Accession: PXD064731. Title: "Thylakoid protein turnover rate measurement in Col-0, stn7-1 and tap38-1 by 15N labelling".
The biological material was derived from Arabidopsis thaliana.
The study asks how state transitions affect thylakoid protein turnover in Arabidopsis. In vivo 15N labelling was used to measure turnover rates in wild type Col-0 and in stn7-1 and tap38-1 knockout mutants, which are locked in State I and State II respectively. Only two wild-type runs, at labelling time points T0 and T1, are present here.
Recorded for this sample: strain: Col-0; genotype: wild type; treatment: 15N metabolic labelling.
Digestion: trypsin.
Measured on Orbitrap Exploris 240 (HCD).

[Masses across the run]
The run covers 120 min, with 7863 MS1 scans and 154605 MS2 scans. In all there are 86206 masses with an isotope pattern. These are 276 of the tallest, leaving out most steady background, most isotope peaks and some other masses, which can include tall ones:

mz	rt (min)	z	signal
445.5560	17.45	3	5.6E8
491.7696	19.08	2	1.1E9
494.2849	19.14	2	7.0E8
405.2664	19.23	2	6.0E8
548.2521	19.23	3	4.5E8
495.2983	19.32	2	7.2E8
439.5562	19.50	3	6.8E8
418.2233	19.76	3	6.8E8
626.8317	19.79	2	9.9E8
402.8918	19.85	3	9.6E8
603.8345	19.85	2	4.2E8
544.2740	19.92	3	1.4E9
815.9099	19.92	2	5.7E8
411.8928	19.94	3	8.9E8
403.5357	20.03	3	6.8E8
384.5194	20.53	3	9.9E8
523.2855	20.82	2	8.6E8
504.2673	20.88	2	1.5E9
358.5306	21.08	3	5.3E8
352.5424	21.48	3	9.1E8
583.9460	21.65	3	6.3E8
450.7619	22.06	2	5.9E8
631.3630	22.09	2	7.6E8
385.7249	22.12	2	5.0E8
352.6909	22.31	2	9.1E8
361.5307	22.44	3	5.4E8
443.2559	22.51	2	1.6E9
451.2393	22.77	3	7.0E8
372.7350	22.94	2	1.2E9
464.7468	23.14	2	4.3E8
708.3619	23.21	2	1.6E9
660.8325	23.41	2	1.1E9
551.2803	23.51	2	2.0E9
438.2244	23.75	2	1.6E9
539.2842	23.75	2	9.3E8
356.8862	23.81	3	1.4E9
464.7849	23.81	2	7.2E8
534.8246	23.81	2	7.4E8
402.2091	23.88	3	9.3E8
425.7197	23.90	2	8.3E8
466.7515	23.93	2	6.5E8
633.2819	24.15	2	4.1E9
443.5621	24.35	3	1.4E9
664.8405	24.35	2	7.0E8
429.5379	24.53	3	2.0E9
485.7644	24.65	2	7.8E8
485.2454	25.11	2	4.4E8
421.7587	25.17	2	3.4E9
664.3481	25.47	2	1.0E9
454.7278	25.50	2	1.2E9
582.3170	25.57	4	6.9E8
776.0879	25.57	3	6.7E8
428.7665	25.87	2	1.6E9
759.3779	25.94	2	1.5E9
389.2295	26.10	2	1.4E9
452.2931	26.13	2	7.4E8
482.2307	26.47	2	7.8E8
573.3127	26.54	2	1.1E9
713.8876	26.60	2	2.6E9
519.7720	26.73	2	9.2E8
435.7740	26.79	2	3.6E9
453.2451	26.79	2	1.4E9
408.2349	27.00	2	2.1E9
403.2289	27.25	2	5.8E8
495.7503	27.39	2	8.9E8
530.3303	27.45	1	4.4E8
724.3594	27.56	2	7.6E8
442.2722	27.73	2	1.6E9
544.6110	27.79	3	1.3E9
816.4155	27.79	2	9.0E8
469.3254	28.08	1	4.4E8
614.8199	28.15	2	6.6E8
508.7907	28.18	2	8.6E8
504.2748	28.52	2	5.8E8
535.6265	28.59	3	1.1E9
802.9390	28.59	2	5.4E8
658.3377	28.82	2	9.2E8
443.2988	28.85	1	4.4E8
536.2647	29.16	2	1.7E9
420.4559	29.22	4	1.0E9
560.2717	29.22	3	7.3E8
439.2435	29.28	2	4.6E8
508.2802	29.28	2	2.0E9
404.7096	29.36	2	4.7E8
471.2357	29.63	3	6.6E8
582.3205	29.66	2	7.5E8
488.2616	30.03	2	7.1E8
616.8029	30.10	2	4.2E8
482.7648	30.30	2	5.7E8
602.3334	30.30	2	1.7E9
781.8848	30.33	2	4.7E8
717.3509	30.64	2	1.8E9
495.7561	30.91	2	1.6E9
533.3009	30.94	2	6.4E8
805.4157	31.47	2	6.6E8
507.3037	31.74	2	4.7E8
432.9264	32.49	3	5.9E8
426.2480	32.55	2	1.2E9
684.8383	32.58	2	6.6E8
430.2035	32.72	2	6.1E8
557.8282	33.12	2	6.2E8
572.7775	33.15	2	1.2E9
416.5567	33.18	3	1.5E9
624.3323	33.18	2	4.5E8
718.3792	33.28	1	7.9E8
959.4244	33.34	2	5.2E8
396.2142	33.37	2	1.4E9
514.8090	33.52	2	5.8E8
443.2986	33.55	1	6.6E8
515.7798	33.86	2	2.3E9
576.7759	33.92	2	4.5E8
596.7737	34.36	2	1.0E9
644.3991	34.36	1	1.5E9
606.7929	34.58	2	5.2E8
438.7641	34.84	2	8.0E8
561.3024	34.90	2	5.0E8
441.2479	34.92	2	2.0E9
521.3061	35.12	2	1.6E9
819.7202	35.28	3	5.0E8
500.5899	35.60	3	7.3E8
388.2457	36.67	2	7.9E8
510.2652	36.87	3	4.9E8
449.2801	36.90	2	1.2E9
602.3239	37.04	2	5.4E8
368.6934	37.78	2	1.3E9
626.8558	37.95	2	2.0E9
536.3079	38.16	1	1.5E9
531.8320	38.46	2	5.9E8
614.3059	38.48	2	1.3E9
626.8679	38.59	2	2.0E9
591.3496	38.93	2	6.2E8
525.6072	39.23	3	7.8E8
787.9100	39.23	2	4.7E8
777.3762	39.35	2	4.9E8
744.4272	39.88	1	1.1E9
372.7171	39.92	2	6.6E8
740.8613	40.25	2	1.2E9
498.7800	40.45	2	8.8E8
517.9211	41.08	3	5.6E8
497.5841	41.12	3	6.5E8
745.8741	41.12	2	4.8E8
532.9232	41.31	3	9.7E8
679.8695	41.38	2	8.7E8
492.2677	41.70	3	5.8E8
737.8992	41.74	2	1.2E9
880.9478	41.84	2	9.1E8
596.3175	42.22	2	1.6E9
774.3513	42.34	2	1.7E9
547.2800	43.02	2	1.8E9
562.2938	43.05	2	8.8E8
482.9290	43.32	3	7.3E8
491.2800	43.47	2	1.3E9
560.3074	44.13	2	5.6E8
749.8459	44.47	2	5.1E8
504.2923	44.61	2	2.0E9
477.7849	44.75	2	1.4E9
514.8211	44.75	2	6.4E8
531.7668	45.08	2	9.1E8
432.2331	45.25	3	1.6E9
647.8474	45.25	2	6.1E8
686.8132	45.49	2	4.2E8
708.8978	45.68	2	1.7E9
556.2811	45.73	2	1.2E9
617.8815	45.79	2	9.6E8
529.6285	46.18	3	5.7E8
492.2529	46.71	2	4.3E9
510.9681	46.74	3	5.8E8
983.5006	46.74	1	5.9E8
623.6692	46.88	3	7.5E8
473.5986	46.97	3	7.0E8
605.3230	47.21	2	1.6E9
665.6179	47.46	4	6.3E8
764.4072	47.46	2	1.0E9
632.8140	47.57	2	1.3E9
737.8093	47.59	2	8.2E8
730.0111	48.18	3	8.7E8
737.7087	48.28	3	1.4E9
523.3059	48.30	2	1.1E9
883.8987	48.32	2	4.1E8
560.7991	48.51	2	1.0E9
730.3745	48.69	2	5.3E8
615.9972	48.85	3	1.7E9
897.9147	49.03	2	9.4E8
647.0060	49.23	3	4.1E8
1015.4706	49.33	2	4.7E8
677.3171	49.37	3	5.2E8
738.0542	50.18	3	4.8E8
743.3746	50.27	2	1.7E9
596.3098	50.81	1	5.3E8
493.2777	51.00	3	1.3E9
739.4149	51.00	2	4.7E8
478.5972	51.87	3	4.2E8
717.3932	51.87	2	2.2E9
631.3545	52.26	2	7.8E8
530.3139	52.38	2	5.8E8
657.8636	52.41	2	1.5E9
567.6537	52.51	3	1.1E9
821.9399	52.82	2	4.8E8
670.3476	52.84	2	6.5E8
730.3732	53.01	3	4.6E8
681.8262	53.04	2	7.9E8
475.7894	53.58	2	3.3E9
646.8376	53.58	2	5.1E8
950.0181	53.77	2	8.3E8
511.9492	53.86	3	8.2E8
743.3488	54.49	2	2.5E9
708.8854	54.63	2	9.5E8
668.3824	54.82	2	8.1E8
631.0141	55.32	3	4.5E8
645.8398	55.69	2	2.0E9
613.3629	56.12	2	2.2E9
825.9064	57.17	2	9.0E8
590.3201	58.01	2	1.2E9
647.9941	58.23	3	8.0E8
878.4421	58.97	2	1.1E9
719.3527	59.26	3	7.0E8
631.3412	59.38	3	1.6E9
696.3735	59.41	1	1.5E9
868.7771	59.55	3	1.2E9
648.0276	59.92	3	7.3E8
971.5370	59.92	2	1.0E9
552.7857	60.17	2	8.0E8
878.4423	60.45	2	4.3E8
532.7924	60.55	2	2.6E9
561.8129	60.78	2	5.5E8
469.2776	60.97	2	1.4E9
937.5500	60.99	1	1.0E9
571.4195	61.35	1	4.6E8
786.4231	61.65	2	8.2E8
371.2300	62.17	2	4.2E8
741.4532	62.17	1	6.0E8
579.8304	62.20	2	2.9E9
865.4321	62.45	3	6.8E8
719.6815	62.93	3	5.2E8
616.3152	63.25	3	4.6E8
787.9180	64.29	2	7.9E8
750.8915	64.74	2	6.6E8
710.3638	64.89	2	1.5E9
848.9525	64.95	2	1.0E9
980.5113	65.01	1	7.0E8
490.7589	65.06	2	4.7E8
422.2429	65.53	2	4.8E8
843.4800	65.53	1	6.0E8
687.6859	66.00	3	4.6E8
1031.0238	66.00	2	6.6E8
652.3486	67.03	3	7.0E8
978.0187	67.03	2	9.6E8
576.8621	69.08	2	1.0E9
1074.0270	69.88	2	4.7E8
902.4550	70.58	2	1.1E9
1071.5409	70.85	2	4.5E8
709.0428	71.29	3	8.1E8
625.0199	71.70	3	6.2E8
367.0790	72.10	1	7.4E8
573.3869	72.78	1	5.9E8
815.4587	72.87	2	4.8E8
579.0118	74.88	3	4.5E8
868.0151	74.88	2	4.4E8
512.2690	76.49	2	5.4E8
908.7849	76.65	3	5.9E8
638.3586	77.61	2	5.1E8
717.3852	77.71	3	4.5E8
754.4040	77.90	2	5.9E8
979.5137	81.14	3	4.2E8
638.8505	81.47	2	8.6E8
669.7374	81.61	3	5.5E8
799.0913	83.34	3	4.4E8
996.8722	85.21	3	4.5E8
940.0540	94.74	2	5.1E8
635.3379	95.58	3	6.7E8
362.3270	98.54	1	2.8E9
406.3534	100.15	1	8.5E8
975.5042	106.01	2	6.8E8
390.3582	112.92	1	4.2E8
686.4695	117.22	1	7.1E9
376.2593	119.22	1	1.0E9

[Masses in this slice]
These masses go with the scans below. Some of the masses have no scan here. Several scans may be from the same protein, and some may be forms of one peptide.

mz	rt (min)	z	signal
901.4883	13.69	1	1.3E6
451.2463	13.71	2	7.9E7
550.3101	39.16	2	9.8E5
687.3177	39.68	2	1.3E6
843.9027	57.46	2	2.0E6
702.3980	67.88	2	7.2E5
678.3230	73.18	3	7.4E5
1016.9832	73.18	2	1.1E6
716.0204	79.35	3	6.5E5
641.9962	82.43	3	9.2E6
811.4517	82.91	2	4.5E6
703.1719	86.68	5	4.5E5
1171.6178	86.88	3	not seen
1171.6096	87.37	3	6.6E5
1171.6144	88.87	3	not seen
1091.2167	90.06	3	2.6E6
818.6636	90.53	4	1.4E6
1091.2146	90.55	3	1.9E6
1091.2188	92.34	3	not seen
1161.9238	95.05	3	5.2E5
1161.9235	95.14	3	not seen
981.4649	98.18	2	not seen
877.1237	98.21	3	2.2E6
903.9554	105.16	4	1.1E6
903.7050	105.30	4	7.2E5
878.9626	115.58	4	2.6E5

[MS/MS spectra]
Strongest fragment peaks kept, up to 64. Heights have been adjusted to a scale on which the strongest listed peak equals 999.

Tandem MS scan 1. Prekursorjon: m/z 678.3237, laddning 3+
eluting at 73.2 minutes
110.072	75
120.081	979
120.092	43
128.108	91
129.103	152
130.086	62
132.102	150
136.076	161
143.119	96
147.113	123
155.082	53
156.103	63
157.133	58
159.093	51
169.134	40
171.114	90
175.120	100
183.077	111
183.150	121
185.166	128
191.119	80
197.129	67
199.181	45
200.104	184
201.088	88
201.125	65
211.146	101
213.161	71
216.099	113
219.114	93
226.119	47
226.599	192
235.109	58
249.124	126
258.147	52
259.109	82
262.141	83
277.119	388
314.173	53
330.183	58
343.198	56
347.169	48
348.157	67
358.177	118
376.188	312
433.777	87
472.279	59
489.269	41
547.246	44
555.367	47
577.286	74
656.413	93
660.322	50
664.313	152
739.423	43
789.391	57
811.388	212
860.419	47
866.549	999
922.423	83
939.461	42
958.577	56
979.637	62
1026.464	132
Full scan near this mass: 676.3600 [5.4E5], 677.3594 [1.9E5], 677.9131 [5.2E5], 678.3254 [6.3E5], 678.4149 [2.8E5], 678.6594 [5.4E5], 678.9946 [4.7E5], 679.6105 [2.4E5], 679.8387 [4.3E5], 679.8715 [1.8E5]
Assignment: AQFAELEAFSQFSSDLDK, firm
From: ATP synthase subunit alpha, chloroplastic (atpA, P56757)
Annotated peaks: 120.081 [immonium F] | 129.103 [y1-H2O+] | 130.086 [y1-NH3+] | 147.113 [y1+] | 183.077 [b2-NH3+] | 200.104 [b2+] | 262.141 [y2+] | 314.173 [int(AEL)] | 347.169 [b3+] | 348.157 [int(FAE)] | 547.246 [b5+] | 577.286 [y5+] | 660.322 [b6+] | 664.313 [y6+] | 789.391 [b7+] | 811.388 [y7+] | 860.419 [b8+] | 922.423 [y8-NH3+] | 939.461 [y8+] | 1026.464 [y9+]

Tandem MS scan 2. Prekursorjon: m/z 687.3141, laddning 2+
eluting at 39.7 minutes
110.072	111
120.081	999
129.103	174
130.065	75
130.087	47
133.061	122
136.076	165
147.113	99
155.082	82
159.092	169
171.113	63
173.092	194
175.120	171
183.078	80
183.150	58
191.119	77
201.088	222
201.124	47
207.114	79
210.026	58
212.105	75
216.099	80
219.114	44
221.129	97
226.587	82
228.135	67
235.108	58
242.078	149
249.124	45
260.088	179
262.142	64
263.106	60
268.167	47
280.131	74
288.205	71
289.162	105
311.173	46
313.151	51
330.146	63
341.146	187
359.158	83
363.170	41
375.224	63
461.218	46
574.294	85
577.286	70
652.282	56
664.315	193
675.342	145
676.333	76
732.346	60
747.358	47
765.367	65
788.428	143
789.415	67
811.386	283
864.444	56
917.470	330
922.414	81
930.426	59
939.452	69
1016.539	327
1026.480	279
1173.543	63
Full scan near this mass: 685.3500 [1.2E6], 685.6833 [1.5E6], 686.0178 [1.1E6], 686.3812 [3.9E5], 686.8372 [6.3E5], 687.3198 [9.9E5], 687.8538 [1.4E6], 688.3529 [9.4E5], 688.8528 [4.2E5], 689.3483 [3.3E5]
Against scan 1, this peptide measures about 659.34 Da lighter. The peaks in common include that scan's y1+, y2+, y5+, y6+, y7+, y8+ and y9+. Shifted by that mass: that scan's b8+ to 201.088 (b2+ here).
Assignment: EAFSQFSSDLDK, firm
From: ATP synthase subunit alpha, chloroplastic (atpA, P56757)
Annotated peaks: 120.081 [immonium F] | 129.103 [y1-H2O+] | 130.087 [y1-NH3+] | 147.113 [y1+] | 173.092 [a2+] | 183.078 [b2-H2O+] | 201.088 [b2+] | 262.142 [y2+] | 330.146 [b3-H2O+] | 363.170 [int(FSQ)] | 375.224 [y3+] | 461.218 [y8-H2O++] | 577.286 [y5+] | 664.315 [y6+] | 811.386 [y7+] | 922.414 [y8-NH3+] | 939.452 [y8+] | 1026.480 [y9+] | 1173.543 [y10+]

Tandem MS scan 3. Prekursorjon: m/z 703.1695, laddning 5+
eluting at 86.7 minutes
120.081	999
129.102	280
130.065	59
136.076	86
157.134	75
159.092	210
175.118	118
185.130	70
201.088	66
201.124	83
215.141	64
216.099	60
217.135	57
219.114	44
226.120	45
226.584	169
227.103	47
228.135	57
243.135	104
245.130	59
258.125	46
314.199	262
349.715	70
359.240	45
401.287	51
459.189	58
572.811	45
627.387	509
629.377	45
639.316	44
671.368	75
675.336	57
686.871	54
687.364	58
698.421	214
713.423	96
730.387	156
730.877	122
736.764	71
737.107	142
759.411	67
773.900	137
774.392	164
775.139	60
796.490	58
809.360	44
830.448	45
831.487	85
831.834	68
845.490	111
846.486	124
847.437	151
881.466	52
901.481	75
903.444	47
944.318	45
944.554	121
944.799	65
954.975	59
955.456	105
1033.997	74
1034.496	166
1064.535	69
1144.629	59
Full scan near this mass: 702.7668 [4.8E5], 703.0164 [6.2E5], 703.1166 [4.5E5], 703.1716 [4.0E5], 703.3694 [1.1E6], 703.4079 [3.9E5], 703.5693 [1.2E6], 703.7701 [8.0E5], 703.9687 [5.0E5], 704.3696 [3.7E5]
Assignment: LKLELAQFAELEAFSQFSSDLDKATQNQLAR, good
From: ATP synthase subunit alpha, chloroplastic (atpA, P56757)
Annotated peaks: 120.081 [immonium F] | 175.118 [y1+] | 359.240 [y3+] | 572.811 [y10++] | 686.871 [y12++] | 730.387 [y13++] | 773.900 [y14++] | 796.490 [b7+] | 830.448 [y7+] | 847.437 [y15++] | 901.481 [y8+] | 954.975 [y17++] | 1144.629 [y10+]

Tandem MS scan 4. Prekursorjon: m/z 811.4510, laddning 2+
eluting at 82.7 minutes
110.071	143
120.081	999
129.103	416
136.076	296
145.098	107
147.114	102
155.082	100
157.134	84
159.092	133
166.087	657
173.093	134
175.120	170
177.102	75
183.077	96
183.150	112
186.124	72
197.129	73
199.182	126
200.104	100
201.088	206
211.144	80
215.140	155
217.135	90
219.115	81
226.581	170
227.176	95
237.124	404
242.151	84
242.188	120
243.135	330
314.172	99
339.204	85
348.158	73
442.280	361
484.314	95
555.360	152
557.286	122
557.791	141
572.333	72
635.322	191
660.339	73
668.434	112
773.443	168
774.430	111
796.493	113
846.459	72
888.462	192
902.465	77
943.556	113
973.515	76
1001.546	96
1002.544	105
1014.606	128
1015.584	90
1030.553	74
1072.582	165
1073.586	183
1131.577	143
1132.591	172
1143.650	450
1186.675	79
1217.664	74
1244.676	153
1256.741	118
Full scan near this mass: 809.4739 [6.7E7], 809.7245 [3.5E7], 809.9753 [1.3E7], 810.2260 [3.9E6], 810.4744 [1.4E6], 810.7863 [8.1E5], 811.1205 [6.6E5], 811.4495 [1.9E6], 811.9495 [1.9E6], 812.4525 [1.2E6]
Assignment: LKLELAQFAELEAF, firm
From: ATP synthase subunit alpha, chloroplastic (atpA, P56757)
Annotated peaks: 120.081 [immonium F] | 166.087 [y1+] | 219.115 [y2-H2O+] | 237.124 [y2+] | 242.188 [b2+] | 314.172 [int(ELA)] | 348.158 [y3-H2O+] | 484.314 [b4+] | 572.333 [b10++] | 668.434 [b6+] | 796.493 [b7+] | 943.556 [b8+] | 1014.606 [b9+] | 1143.650 [b10+] | 1256.741 [b11+]

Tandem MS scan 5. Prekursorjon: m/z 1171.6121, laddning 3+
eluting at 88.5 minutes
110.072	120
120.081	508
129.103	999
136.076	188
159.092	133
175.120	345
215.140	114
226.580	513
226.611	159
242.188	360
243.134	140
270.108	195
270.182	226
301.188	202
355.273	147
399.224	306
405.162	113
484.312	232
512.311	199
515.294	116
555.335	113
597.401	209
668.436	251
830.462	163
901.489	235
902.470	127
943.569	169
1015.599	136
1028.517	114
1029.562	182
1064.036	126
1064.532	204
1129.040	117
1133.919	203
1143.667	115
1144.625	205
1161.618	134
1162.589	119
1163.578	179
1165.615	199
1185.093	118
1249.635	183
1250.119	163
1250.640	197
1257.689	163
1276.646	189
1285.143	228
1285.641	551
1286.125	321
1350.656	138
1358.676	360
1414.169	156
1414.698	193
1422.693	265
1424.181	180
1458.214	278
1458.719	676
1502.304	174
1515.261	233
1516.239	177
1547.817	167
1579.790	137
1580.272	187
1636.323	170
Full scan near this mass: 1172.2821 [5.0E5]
Assignment: LKLELAQFAELEAFSQFSSDLDKATQNQLAR via the M+1 peak, good
From: ATP synthase subunit alpha, chloroplastic (atpA, P56757)
Annotated peaks: 120.081 [immonium F] | 175.120 [y1+] | 242.188 [b2+] | 301.188 [int(KAT)] | 355.273 [b3+] | 484.312 [b4+] | 515.294 [y9++] | 597.401 [b5+] | 668.436 [b6+] | 830.462 [y7+] | 901.489 [y8+] | 902.470 [y16-H2O++] | 943.569 [b8+] | 1028.517 [y18++] | 1064.036 [y19++] | 1064.532 [y19++ M+1] | 1143.667 [b10+] | 1144.625 [y10+] | 1165.615 [p-NH3+++] | 1185.093 [y21++] | 1249.635 [y22++] | 1257.689 [y11+] | 1276.646 [y23-NH3++] | 1285.143 [y23++] | 1285.641 [y23++ M+1] | 1358.676 [y24++] | 1414.169 [y25-NH3++] | 1422.693 [y25++] | 1458.214 [y26++] | 1458.719 [y26++ M+1]

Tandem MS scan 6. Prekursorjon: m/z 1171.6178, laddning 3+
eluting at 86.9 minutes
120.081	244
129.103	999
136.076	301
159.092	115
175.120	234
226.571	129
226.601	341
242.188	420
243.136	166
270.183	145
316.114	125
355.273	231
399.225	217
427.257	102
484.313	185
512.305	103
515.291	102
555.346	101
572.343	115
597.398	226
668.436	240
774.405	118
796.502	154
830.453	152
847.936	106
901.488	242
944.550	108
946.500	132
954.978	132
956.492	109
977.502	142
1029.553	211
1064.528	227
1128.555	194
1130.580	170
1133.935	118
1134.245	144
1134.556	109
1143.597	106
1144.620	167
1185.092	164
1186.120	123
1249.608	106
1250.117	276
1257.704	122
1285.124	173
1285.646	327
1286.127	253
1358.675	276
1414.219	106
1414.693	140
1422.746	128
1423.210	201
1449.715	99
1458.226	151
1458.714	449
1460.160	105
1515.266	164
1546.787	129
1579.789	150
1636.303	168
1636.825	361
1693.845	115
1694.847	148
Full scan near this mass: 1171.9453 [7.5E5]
Compared with scan 3, this peptide measures about 1.02 Da heavier. The peaks in common include that scan's y1+, y7+, y8+ and y17++.
Assignment: LKLELAQ[Deamidated]FAELEAFSQFSSDLDKATQNQLAR, tentative / LKLELAQFAELEAFSQFSSDLDKATQNQLAR via the M+1 peak, speculative
The extra dalton could be deamidation or an isotope peak.
From: ATP synthase subunit alpha, chloroplastic (atpA, P56757)
Annotated peaks (top candidate): 120.081 [immonium F] | 175.120 [y1+] | 242.188 [b2+] | 243.136 [int(LE)] | 355.273 [b3+] | 427.257 [int(LELA)] | 484.313 [b4+] | 515.291 [y9++] | 597.398 [b5+] | 668.436 [b6+] | 830.453 [y7+] | 901.488 [y8+] | 944.550 [b8+] | 954.978 [y17++] | 1128.555 [b20++] | 1144.620 [b10+] | 1185.092 [b21++] | 1249.608 [y22++] | 1250.117 [y22++ M+1] | 1257.704 [b11+] | 1285.124 [y23++] | 1358.675 [y24++] | 1414.693 [y25-NH3++] | 1423.210 [y25++] | 1449.715 [y26-H2O++] | 1458.714 [y26++] | 1515.266 [y27++] | 1546.787 [y14+] | 1579.789 [y28++] | 1636.303 [y29++] | 1693.845 [y15+] | 1694.847 [y15+ M+1]

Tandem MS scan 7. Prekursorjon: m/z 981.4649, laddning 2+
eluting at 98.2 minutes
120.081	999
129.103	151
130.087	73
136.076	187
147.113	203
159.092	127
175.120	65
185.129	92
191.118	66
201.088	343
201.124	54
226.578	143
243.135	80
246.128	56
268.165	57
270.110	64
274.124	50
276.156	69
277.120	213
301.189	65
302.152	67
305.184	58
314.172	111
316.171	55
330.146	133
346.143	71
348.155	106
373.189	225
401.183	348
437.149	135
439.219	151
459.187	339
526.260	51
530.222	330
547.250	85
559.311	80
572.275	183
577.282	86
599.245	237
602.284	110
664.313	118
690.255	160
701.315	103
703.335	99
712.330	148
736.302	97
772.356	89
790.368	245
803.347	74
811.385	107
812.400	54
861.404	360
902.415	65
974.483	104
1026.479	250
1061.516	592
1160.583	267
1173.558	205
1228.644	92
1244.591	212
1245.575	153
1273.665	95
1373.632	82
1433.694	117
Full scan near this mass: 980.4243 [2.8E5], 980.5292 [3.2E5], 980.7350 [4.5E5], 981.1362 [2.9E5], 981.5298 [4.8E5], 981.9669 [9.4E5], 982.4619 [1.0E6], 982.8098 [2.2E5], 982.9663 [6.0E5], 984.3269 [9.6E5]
Relative to scan 1, this peptide measures about 71.03 Da lighter. Recurring here: that scan's y1+, y5+, y6+, y7+ and y9+.
Assignment: QFAELEAFSQFSSDLDK, firm
From: ATP synthase subunit alpha, chloroplastic (atpA, P56757)
Annotated peaks: 120.081 [immonium F] | 129.103 [y1-H2O+] | 130.087 [y1-NH3+] | 147.113 [y1+] | 314.172 [int(AEL)] | 330.146 [b3-NH3+] | 348.155 [int(FAE)] | 459.187 [b4-NH3+] | 572.275 [b5-NH3+] | 577.282 [y5+] | 664.313 [y6+] | 701.315 [b6-NH3+] | 772.356 [b7-NH3+] | 811.385 [y7+] | 1026.479 [y9+] | 1173.558 [y10+] | 1244.591 [y11+] | 1373.632 [y12+]

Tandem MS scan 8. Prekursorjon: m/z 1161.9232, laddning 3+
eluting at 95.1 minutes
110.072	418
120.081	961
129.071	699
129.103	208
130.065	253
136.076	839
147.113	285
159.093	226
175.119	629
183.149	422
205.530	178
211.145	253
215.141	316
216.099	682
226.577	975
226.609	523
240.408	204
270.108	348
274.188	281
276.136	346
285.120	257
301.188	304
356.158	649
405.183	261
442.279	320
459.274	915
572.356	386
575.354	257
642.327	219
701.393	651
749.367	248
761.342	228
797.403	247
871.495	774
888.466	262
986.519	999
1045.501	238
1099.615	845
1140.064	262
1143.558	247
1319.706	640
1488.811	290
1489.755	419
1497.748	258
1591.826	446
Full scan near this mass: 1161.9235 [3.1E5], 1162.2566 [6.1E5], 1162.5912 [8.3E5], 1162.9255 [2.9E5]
Assignment: SQSAPLTVEEQIMTIYTGTNGYLDGLEIGQVR, good
From: ATP synthase subunit alpha, chloroplastic (atpA, P56757)
Annotated peaks: 136.076 [immonium Y] | 175.119 [y1+] | 183.149 [int(PL-CO)] | 211.145 [int(PL)] | 215.141 [int(LT)] | 216.099 [b2+] | 274.188 [y2+] | 285.120 [b3-H2O+] | 356.158 [b4-H2O+] | 459.274 [y4+] | 572.356 [y5+] | 701.393 [y6+] | 871.495 [y8+] | 986.519 [y9+] | 1099.615 [y10+] | 1319.706 [y12+] | 1497.748 [b14-H2O+] | 1591.826 [y15+]

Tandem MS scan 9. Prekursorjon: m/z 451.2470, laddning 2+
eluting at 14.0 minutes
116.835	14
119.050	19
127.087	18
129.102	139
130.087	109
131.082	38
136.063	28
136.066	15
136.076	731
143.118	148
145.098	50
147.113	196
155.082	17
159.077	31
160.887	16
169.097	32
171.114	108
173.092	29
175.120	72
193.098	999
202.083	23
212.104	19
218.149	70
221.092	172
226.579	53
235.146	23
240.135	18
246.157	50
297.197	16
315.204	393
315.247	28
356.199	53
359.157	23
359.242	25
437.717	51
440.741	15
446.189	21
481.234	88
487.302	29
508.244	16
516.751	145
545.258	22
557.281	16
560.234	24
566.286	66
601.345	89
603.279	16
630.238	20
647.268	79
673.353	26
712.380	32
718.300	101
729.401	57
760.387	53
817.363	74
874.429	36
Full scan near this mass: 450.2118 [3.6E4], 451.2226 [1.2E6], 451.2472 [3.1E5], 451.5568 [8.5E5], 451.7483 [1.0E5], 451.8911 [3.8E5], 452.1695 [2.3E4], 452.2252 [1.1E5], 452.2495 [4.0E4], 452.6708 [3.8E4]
Assignment: ATQNQLAR, good
From: ATP synthase subunit alpha, chloroplastic (atpA, P56757)
Annotated peaks: 145.098 [a2+] | 155.082 [b2-H2O+] | 173.092 [b2+] | 175.120 [y1+] | 246.157 [y2+] | 359.242 [y3+] | 487.302 [y4+] | 601.345 [y5+] | 712.380 [y6-NH3+] | 729.401 [y6+]

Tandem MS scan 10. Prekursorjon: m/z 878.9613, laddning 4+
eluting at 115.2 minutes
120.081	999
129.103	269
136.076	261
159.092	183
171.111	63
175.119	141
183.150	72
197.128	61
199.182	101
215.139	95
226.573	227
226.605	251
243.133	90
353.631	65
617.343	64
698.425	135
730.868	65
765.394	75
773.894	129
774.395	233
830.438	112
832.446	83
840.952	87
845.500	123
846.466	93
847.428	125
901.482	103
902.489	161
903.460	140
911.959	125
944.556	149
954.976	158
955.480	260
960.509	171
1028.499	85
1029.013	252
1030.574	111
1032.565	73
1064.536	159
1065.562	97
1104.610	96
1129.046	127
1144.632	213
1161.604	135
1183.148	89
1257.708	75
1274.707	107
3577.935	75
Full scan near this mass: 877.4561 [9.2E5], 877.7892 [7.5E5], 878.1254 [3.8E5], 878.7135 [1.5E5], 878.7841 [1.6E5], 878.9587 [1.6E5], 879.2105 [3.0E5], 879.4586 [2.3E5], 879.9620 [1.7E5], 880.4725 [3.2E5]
Relative to scan 3, this peptide measures about 1.00 Da heavier. Shared peaks include that scan's y1+, y7+, y8+, y10+, y14++ and y15++. Moved by the same mass, divided by the ion's charge: that scan's y17++ to 955.480.
Assignment: LKLELAQFAELEAFSQ[Deamidated]FSSDLDKATQNQLAR, fair / LKLELAQFAELEAFSQFSSDLDKATQNQLAR via the M+1 peak, speculative / LKLELAQ[Deamidated]FAELEAFSQFSSDLDKATQNQLAR, speculative
From: ATP synthase subunit alpha, chloroplastic (atpA, P56757), if the peptide is right
Annotated peaks (top candidate): 120.081 [immonium F] | 175.119 [y1+] | 765.394 [y14-NH3++] | 773.894 [y14++] | 774.395 [y14++ M+1] | 830.438 [y7+] | 847.428 [y15++] | 901.482 [y8+] | 911.959 [y16++] | 955.480 [y17++] | 1029.013 [y18++] | 1064.536 [y19++] | 1129.046 [y20++] | 1144.632 [y10+] | 1257.708 [y11+]

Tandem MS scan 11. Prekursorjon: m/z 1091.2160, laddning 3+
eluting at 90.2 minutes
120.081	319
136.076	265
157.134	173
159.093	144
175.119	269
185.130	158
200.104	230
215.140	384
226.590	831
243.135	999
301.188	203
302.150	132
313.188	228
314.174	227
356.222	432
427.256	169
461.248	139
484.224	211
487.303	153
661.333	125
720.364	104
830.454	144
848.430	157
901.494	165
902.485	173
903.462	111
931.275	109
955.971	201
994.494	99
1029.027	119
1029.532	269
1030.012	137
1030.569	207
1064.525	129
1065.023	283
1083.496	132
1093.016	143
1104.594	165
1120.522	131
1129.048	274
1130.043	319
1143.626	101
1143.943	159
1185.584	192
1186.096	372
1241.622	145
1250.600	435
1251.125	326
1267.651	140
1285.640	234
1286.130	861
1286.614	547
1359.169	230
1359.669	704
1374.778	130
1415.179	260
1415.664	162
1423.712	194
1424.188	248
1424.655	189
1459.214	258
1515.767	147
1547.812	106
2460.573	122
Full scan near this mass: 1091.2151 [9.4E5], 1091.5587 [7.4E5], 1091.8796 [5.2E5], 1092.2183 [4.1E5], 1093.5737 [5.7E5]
Assignment: LELAQFAELEAFSQFSSDLDKATQN[Deamidated]QLAR, speculative / LELAQFAELEAFSQ[Deamidated]FSSDLDKATQNQLAR, speculative / LELAQFAELEAFSQFSSDLDKATQ[Deamidated]NQLAR, speculative
The site of the modification is ambiguous.
From: ATP synthase subunit alpha, chloroplastic (atpA, P56757), if the peptide is right
Annotated peaks (top candidate): 120.081 [immonium F] | 175.119 [y1+] | 215.140 [a2+] | 243.135 [b2+] | 301.188 [int(KAT)] | 313.188 [int(LAQ)] | 314.174 [int(ELA)] | 356.222 [b3+] | 427.256 [b4+] | 487.303 [y4+] | 902.485 [y8+] | 1030.569 [y9+] | 1064.525 [y19++] | 1065.023 [y19++ M+1] | 1120.522 [y20-NH3++] | 1129.048 [y20++] | 1185.584 [b21++] | 1285.640 [y23++] | 1359.169 [y24++] | 1359.669 [y24++ M+1]

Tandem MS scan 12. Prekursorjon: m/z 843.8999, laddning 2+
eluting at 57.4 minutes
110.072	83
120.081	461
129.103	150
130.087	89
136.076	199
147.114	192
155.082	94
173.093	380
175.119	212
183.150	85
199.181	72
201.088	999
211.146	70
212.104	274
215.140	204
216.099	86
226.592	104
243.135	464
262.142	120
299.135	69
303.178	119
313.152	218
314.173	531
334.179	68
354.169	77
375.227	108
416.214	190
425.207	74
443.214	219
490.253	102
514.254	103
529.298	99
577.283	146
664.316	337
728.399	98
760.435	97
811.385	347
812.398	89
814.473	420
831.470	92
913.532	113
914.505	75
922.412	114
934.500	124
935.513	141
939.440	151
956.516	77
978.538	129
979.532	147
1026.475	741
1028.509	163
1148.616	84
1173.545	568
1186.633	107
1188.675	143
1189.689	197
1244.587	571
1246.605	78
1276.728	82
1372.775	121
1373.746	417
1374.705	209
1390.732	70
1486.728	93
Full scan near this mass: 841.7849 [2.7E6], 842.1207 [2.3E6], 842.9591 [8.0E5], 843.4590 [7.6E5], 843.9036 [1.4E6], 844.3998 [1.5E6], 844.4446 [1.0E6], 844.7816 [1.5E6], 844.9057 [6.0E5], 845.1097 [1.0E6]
Compared with scan 7, the neutral mass is about 275.13 Da lighter. Recurring here: that scan's y1+, y5+, y6+, y7+, y9+, y10+ and y11+.
Assignment: AELEAFSQFSSDLDK, firm
From: ATP synthase subunit alpha, chloroplastic (atpA, P56757)
Annotated peaks: 120.081 [immonium F] | 129.103 [y1-H2O+] | 130.087 [y1-NH3+] | 147.114 [y1+] | 173.093 [a2+] | 201.088 [b2+] | 215.140 [int(EL-CO)] | 216.099 [int(SQ)] | 243.135 [int(EL)] | 262.142 [y2+] | 314.173 [b3+] | 375.227 [y3+] | 425.207 [b4-H2O+] | 443.214 [b4+] | 490.253 [y4+] | 514.254 [b5+] | 577.283 [y5+] | 664.316 [y6+] | 811.385 [y7+] | 922.412 [y8-NH3+] | 939.440 [y8+] | 1026.475 [y9+] | 1173.545 [y10+] | 1244.587 [y11+] | 1486.728 [y13+]

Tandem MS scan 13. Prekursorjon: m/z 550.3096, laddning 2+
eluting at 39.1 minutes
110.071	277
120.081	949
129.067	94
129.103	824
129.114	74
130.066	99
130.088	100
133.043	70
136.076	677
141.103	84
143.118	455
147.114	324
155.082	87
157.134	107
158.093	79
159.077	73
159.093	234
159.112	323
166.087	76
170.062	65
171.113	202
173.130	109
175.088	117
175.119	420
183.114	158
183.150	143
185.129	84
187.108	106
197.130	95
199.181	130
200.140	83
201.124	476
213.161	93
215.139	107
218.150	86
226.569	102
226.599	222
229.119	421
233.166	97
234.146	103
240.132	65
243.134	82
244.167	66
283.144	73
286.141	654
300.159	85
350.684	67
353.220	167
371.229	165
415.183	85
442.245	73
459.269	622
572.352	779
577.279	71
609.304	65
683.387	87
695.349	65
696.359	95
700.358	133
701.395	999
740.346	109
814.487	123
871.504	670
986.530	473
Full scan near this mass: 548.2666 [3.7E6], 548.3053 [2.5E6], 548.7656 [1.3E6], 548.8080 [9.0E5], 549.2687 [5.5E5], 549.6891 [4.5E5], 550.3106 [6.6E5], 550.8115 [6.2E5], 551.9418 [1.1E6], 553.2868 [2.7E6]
Compared with scan 8, this peptide measures about 2384.14 Da lighter. Shared peaks include scan 8's y1+, y4+, y5+, y6+, y8+ and y9+.
Assignment: LDGLEIGQVR, firm
From: ATP synthase subunit alpha, chloroplastic (atpA, P56757)
Annotated peaks: 129.114 [immonium R] | 143.118 [int(GL-CO)] | 158.093 [y1-NH3+] | 171.113 [int(GL)] | 175.119 [y1+] | 201.124 [a2+] | 215.139 [int(LE-CO)] | 229.119 [b2+] | 243.134 [int(LE)] | 286.141 [b3+] | 300.159 [int(GLE)] | 415.183 [int(DGLE)] | 442.245 [y4-NH3+] | 459.269 [y4+] | 572.352 [y5+] | 683.387 [y6-H2O+] | 701.395 [y6+] | 814.487 [y7+] | 871.504 [y8+] | 986.530 [y9+]

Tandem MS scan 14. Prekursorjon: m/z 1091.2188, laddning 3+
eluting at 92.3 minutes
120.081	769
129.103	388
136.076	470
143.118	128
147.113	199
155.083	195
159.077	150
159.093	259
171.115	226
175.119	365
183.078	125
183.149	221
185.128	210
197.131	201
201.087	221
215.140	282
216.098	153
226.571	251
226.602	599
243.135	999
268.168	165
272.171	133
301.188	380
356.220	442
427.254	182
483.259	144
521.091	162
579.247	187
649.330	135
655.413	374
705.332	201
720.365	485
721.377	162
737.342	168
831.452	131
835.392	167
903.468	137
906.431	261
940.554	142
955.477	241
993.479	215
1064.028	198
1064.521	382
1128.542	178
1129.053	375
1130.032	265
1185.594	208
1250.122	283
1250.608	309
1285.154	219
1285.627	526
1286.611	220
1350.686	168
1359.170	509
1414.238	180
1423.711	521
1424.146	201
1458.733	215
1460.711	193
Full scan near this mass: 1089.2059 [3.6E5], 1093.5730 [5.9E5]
Assignment: LELAQFAELEAFSQFSSDLDKATQ[Deamidated]NQLAR, speculative / LELAQFAELEAFSQFSSDLDKATQN[Deamidated]QLAR, speculative / LELAQFAELEAFSQFSSDLDKATQNQ[Deamidated]LAR, speculative / LELAQFAELEAFSQ[Deamidated]FSSDLDKATQNQLAR, speculative
The site of the modification is ambiguous.
From: ATP synthase subunit alpha, chloroplastic (atpA, P56757)
Annotated peaks (top candidate): 120.081 [immonium F] | 175.119 [y1+] | 215.140 [a2+] | 243.135 [b2+] | 301.188 [int(KAT)] | 356.220 [b3+] | 427.254 [b4+] | 831.452 [y7+] | 955.477 [y17++] | 1064.521 [y19++] | 1129.053 [y20++] | 1185.594 [b21++] | 1250.122 [y22++] | 1285.627 [y23++] | 1359.170 [y24++] | 1458.733 [y26++] | 1460.711 [y13+]

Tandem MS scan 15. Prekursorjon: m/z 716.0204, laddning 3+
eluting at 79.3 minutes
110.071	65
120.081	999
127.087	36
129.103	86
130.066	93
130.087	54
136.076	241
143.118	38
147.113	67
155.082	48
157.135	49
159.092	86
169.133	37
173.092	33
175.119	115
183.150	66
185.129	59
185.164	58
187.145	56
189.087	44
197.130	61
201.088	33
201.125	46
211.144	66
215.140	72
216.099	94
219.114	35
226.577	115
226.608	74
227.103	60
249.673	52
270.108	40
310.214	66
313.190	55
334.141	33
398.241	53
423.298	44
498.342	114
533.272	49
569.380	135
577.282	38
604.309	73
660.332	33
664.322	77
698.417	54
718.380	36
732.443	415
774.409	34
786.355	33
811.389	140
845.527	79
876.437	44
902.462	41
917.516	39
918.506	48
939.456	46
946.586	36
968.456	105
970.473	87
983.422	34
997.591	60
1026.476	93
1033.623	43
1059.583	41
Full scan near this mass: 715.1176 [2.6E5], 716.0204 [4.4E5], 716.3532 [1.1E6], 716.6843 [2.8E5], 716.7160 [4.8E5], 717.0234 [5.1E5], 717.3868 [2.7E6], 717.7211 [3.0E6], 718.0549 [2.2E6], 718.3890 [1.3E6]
Compared with scan 1, this peptide measures about 113.09 Da heavier. Recurring here: scan 1's y1+, y5+, y6+, y7+, y8+ and y9+. Shifted by that mass: that scan's b2+ to 313.190 (b3+ here), b5+ to 660.332 (b6+ here), b7+ to 902.462 (b8+ here).
Assignment: LAQFAELEAFSQFSSDLDK, firm
From: ATP synthase subunit alpha, chloroplastic (atpA, P56757)
Annotated peaks: 120.081 [immonium F] | 129.103 [y1-H2O+] | 130.087 [y1-NH3+] | 147.113 [y1+] | 157.135 [a2+] | 185.129 [b2+] | 313.190 [b3+] | 577.282 [y5+] | 660.332 [b6+] | 664.322 [y6+] | 811.389 [y7+] | 902.462 [b8+] | 939.456 [y8+] | 1026.476 [y9+]

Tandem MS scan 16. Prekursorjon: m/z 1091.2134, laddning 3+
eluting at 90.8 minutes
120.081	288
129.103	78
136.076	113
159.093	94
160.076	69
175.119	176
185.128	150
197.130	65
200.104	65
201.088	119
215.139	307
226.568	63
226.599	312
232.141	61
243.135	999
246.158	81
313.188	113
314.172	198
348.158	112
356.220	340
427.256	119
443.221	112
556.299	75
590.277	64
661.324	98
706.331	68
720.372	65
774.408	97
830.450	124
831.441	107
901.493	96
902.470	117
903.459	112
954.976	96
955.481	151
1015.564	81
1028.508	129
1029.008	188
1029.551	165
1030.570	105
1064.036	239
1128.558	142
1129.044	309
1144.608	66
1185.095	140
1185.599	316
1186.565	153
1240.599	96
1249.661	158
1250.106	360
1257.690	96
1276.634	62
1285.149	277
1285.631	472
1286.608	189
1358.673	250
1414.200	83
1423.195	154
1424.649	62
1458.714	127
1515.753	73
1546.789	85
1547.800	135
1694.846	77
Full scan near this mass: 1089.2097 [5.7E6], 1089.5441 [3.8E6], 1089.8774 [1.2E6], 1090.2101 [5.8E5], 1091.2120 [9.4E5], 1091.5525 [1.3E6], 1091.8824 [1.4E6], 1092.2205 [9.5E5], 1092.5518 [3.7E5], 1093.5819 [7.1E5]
Against scan 3, this peptide measures about 240.19 Da lighter. Shared peaks include scan 3's y1+, y7+, y8+, y10+ and y17++. Shifted by that mass: scan 3's b7+ to 556.299 (b5+ here).
Assignment: LELAQ[Deamidated]FAELEAFSQFSSDLDKATQNQLAR, firm
From: ATP synthase subunit alpha, chloroplastic (atpA, P56757)
Annotated peaks: 120.081 [immonium F] | 175.119 [y1+] | 185.128 [int(LA)] | 201.088 [int(AQ[Deamidated])] | 215.139 [a2+] | 243.135 [b2+] | 246.158 [y2+] | 313.188 [int(QLA)] | 314.172 [int(ELA)] | 348.158 [int(AQ[Deamidated]F)] | 356.220 [b3+] | 427.256 [b4+] | 556.299 [b5+] | 774.408 [b7+] | 830.450 [y7+] | 901.493 [y8+] | 902.470 [y16-H2O++] | 903.459 [b8+] | 954.976 [y17++] | 955.481 [y17++ M+1] | 1028.508 [y18++] | 1029.008 [y18++ M+1] | 1064.036 [y19++] | 1128.558 [y20++] | 1144.608 [y10+] | 1185.095 [y21++] | 1185.599 [y21++ M+1] | 1240.599 [y22-H2O++] | 1257.690 [y11+] | 1276.634 [y23-NH3++] | 1285.149 [y23++] | 1358.673 [y24++] | 1414.200 [y25-H2O++] | 1423.195 [y25++] | 1458.714 [y26++] | 1546.789 [y14+] | 1547.800 [y14+ M+1]

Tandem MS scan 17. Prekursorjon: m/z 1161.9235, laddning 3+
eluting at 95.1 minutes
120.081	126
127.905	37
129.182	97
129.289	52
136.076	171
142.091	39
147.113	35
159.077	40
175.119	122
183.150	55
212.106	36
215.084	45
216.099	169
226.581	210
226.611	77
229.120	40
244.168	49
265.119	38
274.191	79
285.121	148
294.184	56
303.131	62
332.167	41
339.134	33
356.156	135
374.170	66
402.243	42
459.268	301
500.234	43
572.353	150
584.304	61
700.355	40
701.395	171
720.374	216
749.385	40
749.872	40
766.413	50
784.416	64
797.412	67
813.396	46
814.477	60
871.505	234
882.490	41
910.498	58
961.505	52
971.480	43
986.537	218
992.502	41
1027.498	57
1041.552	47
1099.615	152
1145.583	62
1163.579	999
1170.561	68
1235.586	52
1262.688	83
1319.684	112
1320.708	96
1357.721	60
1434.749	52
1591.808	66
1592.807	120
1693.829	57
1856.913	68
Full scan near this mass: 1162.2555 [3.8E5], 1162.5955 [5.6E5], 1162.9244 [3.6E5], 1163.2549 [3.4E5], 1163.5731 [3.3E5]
Same precursor as scan 8 and at about the same time. Recurring here: scan 8's y4+, y5+, y6+, y8+, y9+, y10+, y12+ and y15+.
Assignment: SQSAPLTVEEQIMTIYTGTNGYLDGLEIGQVR, firm
From: ATP synthase subunit alpha, chloroplastic (atpA, P56757)
Annotated peaks: 136.076 [immonium Y] | 159.077 [int(SA)] | 175.119 [y1+] | 216.099 [b2+] | 229.120 [int(VE)] | 265.119 [int(YT)] | 274.191 [y2+] | 285.121 [b3-H2O+] | 303.131 [b3+] | 356.156 [b4-H2O+] | 374.170 [b4+] | 402.243 [y3+] | 459.268 [y4+] | 500.234 [int(EEQI)] | 572.353 [y5+] | 584.304 [b6+] | 701.395 [y6+] | 766.413 [b8-H2O+] | 784.416 [b8+] | 814.477 [y7+] | 871.505 [y8+] | 986.537 [y9+] | 1099.615 [y10+] | 1170.561 [b11+] | 1262.688 [y11+] | 1319.684 [y12+] | 1591.808 [y15+] | 1592.807 [y15+ M+1]

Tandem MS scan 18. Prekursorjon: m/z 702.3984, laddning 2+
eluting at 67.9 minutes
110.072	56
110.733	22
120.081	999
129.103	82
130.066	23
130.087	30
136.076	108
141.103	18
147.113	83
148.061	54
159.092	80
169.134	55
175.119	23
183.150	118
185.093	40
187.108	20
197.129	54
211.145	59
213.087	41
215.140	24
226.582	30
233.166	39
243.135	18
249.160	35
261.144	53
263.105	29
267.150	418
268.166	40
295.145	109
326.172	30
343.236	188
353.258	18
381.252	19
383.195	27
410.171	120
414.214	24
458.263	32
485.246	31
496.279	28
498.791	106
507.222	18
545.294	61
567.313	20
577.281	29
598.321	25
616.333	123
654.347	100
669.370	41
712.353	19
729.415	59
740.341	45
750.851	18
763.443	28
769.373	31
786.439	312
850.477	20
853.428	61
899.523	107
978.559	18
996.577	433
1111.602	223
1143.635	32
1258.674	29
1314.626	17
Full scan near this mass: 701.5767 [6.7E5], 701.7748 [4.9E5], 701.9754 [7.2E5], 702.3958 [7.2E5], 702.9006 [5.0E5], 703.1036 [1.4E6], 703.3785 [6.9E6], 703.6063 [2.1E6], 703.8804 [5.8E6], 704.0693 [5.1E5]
Assignment: not identified

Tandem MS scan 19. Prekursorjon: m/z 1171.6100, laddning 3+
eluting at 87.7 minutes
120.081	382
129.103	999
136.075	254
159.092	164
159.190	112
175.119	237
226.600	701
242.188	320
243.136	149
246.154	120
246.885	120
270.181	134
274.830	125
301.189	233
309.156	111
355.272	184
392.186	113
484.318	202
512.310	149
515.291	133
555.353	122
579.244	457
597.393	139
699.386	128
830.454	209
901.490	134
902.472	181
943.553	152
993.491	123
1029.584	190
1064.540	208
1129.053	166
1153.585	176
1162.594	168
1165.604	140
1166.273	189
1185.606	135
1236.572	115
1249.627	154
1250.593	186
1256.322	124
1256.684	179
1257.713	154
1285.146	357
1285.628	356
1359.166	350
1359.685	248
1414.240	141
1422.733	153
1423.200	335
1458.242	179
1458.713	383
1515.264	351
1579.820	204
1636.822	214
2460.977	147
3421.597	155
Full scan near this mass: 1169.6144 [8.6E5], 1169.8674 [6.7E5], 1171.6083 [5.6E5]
Against scan 3, this peptide measures about 1.00 Da heavier. Shared peaks include scan 3's y1+, y7+ and y8+.
Assignment: LKLELAQFAELEAFSQ[Deamidated]FSSDLDKATQNQLAR, good
From: ATP synthase subunit alpha, chloroplastic (atpA, P56757)
Annotated peaks: 120.081 [immonium F] | 175.119 [y1+] | 242.188 [b2+] | 243.136 [int(LE)] | 246.154 [y2+] | 301.189 [int(KAT)] | 355.272 [b3+] | 484.318 [b4+] | 515.291 [y9++] | 597.393 [b5+] | 830.454 [y7+] | 901.490 [y8+] | 943.553 [b8+] | 1029.584 [y9+] | 1064.540 [y19++] | 1129.053 [y20++] | 1165.604 [p-H2O+++] | 1185.606 [y21++] | 1257.713 [y11+] | 1285.628 [y23++] | 1359.166 [y24++] | 1423.200 [y25++] | 1458.713 [y26++] | 1515.264 [y27++]

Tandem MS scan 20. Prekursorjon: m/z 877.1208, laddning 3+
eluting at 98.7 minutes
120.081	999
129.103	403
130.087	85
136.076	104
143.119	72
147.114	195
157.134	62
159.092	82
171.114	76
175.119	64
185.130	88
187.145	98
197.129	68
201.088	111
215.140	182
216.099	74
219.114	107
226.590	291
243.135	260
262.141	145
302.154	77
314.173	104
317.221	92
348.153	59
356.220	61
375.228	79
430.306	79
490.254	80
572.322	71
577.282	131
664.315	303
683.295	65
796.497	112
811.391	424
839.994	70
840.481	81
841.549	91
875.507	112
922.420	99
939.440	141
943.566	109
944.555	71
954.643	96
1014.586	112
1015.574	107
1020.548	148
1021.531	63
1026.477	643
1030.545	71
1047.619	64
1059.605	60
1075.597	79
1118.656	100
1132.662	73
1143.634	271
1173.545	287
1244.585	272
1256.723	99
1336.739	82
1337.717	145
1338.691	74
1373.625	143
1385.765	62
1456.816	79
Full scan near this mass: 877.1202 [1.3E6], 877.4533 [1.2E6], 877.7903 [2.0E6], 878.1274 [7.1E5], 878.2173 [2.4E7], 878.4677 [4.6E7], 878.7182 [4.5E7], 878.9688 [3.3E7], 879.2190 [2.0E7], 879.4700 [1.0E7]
Relative to scan 15, the neutral mass is about 483.30 Da heavier. Shared peaks include scan 15's y1+, y5+, y6+, y7+, y8+ and y9+. Moved by the same mass: that scan's b3+ to 796.497 (b7+ here), b6+ to 1143.634 (b10+ here), b8+ to 1385.765 (b12+ here).
Assignment: LKLELAQFAELEAFSQFSSDLDK, firm
From: ATP synthase subunit alpha, chloroplastic (atpA, P56757)
Annotated peaks: 120.081 [immonium F] | 129.103 [y1-H2O+] | 130.087 [y1-NH3+] | 147.114 [y1+] | 157.134 [int(LA-CO)] | 185.130 [int(LA)] | 201.088 [int(AE)] | 215.140 [int(LE-CO)] | 216.099 [int(SQ)] | 219.114 [int(FA)] | 243.135 [int(LE)] | 262.141 [y2+] | 314.173 [int(ELA)] | 356.220 [int(LEL)] | 375.228 [y3+] | 490.254 [y4+] | 572.322 [b10++] | 577.282 [y5+] | 664.315 [y6+] | 796.497 [b7+] | 811.391 [y7+] | 922.420 [y8-NH3+] | 939.440 [y8+] | 943.566 [b8+] | 1014.586 [b9+] | 1026.477 [y9+] | 1143.634 [b10+] | 1173.545 [y10+] | 1244.585 [y11+] | 1256.723 [b11+] | 1373.625 [y12+] | 1385.765 [b12+] | 1456.816 [b13+]

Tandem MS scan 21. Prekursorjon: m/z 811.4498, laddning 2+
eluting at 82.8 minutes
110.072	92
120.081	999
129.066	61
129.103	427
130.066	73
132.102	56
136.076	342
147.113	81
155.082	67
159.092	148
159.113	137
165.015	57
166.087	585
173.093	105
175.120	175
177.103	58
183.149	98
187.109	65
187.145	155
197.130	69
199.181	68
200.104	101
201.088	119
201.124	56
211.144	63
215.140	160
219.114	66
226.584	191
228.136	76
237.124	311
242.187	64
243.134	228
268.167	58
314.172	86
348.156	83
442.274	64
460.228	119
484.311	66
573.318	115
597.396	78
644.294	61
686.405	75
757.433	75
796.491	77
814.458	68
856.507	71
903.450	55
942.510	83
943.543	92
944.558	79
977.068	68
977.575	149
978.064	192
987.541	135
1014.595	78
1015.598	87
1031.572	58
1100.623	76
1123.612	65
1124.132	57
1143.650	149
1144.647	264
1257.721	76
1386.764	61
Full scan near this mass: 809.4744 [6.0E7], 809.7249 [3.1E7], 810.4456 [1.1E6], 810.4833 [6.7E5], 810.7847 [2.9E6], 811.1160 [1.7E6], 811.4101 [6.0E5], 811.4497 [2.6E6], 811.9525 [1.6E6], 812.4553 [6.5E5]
The same precursor as scan 4 and at about the same time. Shared peaks include scan 4's b2+, b4+, b7+, b8+, b9+, b10+, y1+ and y2+.
Assignment: LKLELAQFAELEAF, firm
From: ATP synthase subunit alpha, chloroplastic (atpA, P56757)
Annotated peaks: 120.081 [immonium F] | 166.087 [y1+] | 219.114 [y2-H2O+] | 237.124 [y2+] | 242.187 [b2+] | 314.172 [int(ELA)] | 348.156 [y3-H2O+] | 484.311 [b4+] | 597.396 [b5+] | 796.491 [b7+] | 943.543 [b8+] | 1014.595 [b9+] | 1015.598 [b9+ M+1] | 1143.650 [b10+]

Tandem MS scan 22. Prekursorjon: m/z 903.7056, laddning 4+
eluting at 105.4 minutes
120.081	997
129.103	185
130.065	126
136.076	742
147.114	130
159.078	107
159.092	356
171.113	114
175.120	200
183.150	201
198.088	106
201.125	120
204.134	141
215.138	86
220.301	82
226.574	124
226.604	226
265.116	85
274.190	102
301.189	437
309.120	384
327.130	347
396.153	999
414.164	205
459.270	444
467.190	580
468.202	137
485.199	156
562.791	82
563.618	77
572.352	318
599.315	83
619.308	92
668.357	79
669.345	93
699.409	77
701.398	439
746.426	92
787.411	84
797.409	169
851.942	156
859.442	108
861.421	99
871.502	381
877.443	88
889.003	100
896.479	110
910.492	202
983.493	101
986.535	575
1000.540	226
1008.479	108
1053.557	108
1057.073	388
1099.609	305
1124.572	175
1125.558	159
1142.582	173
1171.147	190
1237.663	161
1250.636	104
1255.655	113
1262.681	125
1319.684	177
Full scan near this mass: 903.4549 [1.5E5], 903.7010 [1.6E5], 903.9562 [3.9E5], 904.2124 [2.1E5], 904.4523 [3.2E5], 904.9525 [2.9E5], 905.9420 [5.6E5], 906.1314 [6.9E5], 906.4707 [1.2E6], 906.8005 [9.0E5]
Compared with scan 17, this peptide measures about 128.04 Da heavier. Shared peaks include that scan's y4+, y5+, y6+, y8+, y9+, y10+, y11+ and y12+.
Assignment: QSQSAPLTVEEQIMTIYTGTNGYLDGLEIGQVR, good
From: ATP synthase subunit alpha, chloroplastic (atpA, P56757)
Annotated peaks: 136.076 [immonium Y] | 175.120 [y1+] | 198.088 [b2-H2O+] | 274.190 [y2+] | 327.130 [b3-NH3+] | 414.164 [b4-NH3+] | 459.270 [y4+] | 485.199 [b5-NH3+] | 572.352 [y5+] | 669.345 [int(PLTVEE)] | 701.398 [y6+] | 787.411 [y15-H2O++] | 871.502 [y8+] | 986.535 [y9+] | 1099.609 [y10+] | 1262.681 [y11+] | 1319.684 [y12+]

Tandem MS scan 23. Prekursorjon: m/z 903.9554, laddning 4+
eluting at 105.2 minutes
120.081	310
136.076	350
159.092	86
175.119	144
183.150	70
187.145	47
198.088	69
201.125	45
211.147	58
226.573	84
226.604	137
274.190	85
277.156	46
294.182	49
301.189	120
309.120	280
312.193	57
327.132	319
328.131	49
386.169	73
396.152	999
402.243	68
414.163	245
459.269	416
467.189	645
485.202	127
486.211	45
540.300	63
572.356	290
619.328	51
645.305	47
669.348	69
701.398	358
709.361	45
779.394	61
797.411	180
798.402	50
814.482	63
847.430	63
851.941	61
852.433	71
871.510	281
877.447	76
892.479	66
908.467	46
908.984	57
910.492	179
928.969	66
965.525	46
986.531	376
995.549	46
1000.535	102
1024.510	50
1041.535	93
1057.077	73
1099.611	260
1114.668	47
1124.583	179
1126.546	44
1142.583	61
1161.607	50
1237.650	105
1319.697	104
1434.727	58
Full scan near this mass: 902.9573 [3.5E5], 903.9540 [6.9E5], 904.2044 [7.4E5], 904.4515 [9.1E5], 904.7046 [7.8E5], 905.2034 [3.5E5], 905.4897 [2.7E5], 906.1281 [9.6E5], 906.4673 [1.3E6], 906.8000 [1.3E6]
Compared with scan 22, this peptide measures about 1.00 Da heavier. Recurring here: that scan's y2+, y4+, y5+, y6+, y8+, y9+, y10+ and y12+.
Assignment: QSQSAPLTVEEQIMTIYTGTN[Deamidated]GYLDGLEIGQVR, good
From: ATP synthase subunit alpha, chloroplastic (atpA, P56757)
Annotated peaks: 136.076 [immonium Y] | 175.119 [y1+] | 183.150 [int(PL-CO)] | 198.088 [b2-H2O+] | 201.125 [int(TV)] | 211.147 [int(PL)] | 274.190 [y2+] | 277.156 [int(IY)] | 294.182 [int(PLT-H2O)] | 312.193 [int(PLT)] | 327.132 [b3-NH3+] | 402.243 [y3+] | 414.163 [b4-NH3+] | 459.269 [y4+] | 485.202 [b5-NH3+] | 572.356 [y5+] | 669.348 [int(PLTVEE)] | 701.398 [y6+] | 709.361 [y13-NH3++] | 814.482 [y7+] | 847.430 [y16++] | 871.510 [y8+] | 928.969 [y17++] | 986.531 [y9+] | 1024.510 [b10-NH3+] | 1041.535 [b10+] | 1099.611 [y10+] | 1319.697 [y12+] | 1434.727 [y13+]

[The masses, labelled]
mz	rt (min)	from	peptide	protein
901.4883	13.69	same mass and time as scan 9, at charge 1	ATQNQLAR	atpA
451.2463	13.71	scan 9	ATQNQLAR	atpA
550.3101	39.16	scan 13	LDGLEIGQVR	atpA
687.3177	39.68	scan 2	EAFSQFSSDLDK	atpA
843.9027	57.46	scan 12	AELEAFSQFSSDLDK	atpA
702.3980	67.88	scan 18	no label	-
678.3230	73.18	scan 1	AQFAELEAFSQFSSDLDK	atpA
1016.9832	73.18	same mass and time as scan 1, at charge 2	AQFAELEAFSQFSSDLDK	atpA
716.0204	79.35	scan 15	LAQFAELEAFSQFSSDLDK	atpA
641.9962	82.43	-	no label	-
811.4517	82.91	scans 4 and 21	LKLELAQFAELEAF	atpA
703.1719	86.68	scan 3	LKLELAQFAELEAFSQFSSDLDKATQNQLAR	atpA
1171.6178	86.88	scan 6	LKLELAQ[Deamidated]FAELEAFSQFSSDLDKATQNQLAR (uncertain)	atpA
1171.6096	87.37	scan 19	LKLELAQFAELEAFSQ[Deamidated]FSSDLDKATQNQLAR	atpA
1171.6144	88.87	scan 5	LKLELAQFAELEAFSQFSSDLDKATQNQLAR via the M+1 peak	atpA
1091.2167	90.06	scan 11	LELAQFAELEAFSQFSSDLDKATQN[Deamidated]QLAR (only a guess)	atpA, if the peptide is right
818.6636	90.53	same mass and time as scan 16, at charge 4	LELAQ[Deamidated]FAELEAFSQFSSDLDKATQNQLAR	atpA
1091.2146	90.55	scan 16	LELAQ[Deamidated]FAELEAFSQFSSDLDKATQNQLAR	atpA
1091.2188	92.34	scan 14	LELAQFAELEAFSQFSSDLDKATQ[Deamidated]NQLAR (site uncertain)	atpA
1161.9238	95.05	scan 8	SQSAPLTVEEQIMTIYTGTNGYLDGLEIGQVR	atpA
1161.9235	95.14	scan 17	SQSAPLTVEEQIMTIYTGTNGYLDGLEIGQVR	atpA
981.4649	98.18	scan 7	QFAELEAFSQFSSDLDK	atpA
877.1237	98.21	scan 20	LKLELAQFAELEAFSQFSSDLDK	atpA
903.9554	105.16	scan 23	QSQSAPLTVEEQIMTIYTGTN[Deamidated]GYLDGLEIGQVR	atpA
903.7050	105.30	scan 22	QSQSAPLTVEEQIMTIYTGTNGYLDGLEIGQVR	atpA
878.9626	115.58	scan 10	LKLELAQFAELEAFSQ[Deamidated]FSSDLDKATQNQLAR (uncertain)	atpA, if the peptide is right

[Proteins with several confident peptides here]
- Scans 1, 2, 3, 4, 5, 6, 7, 8, 9, 12, 13, 14, 15, 16, 17, 19, 20, 21, 22 and 23: 13 peptides of ATP synthase subunit alpha, chloroplastic (atpA, P56757). These scans cover residues 383-413 and 423-455 of its 507 residues. Scans 10 and 11 may belong here too.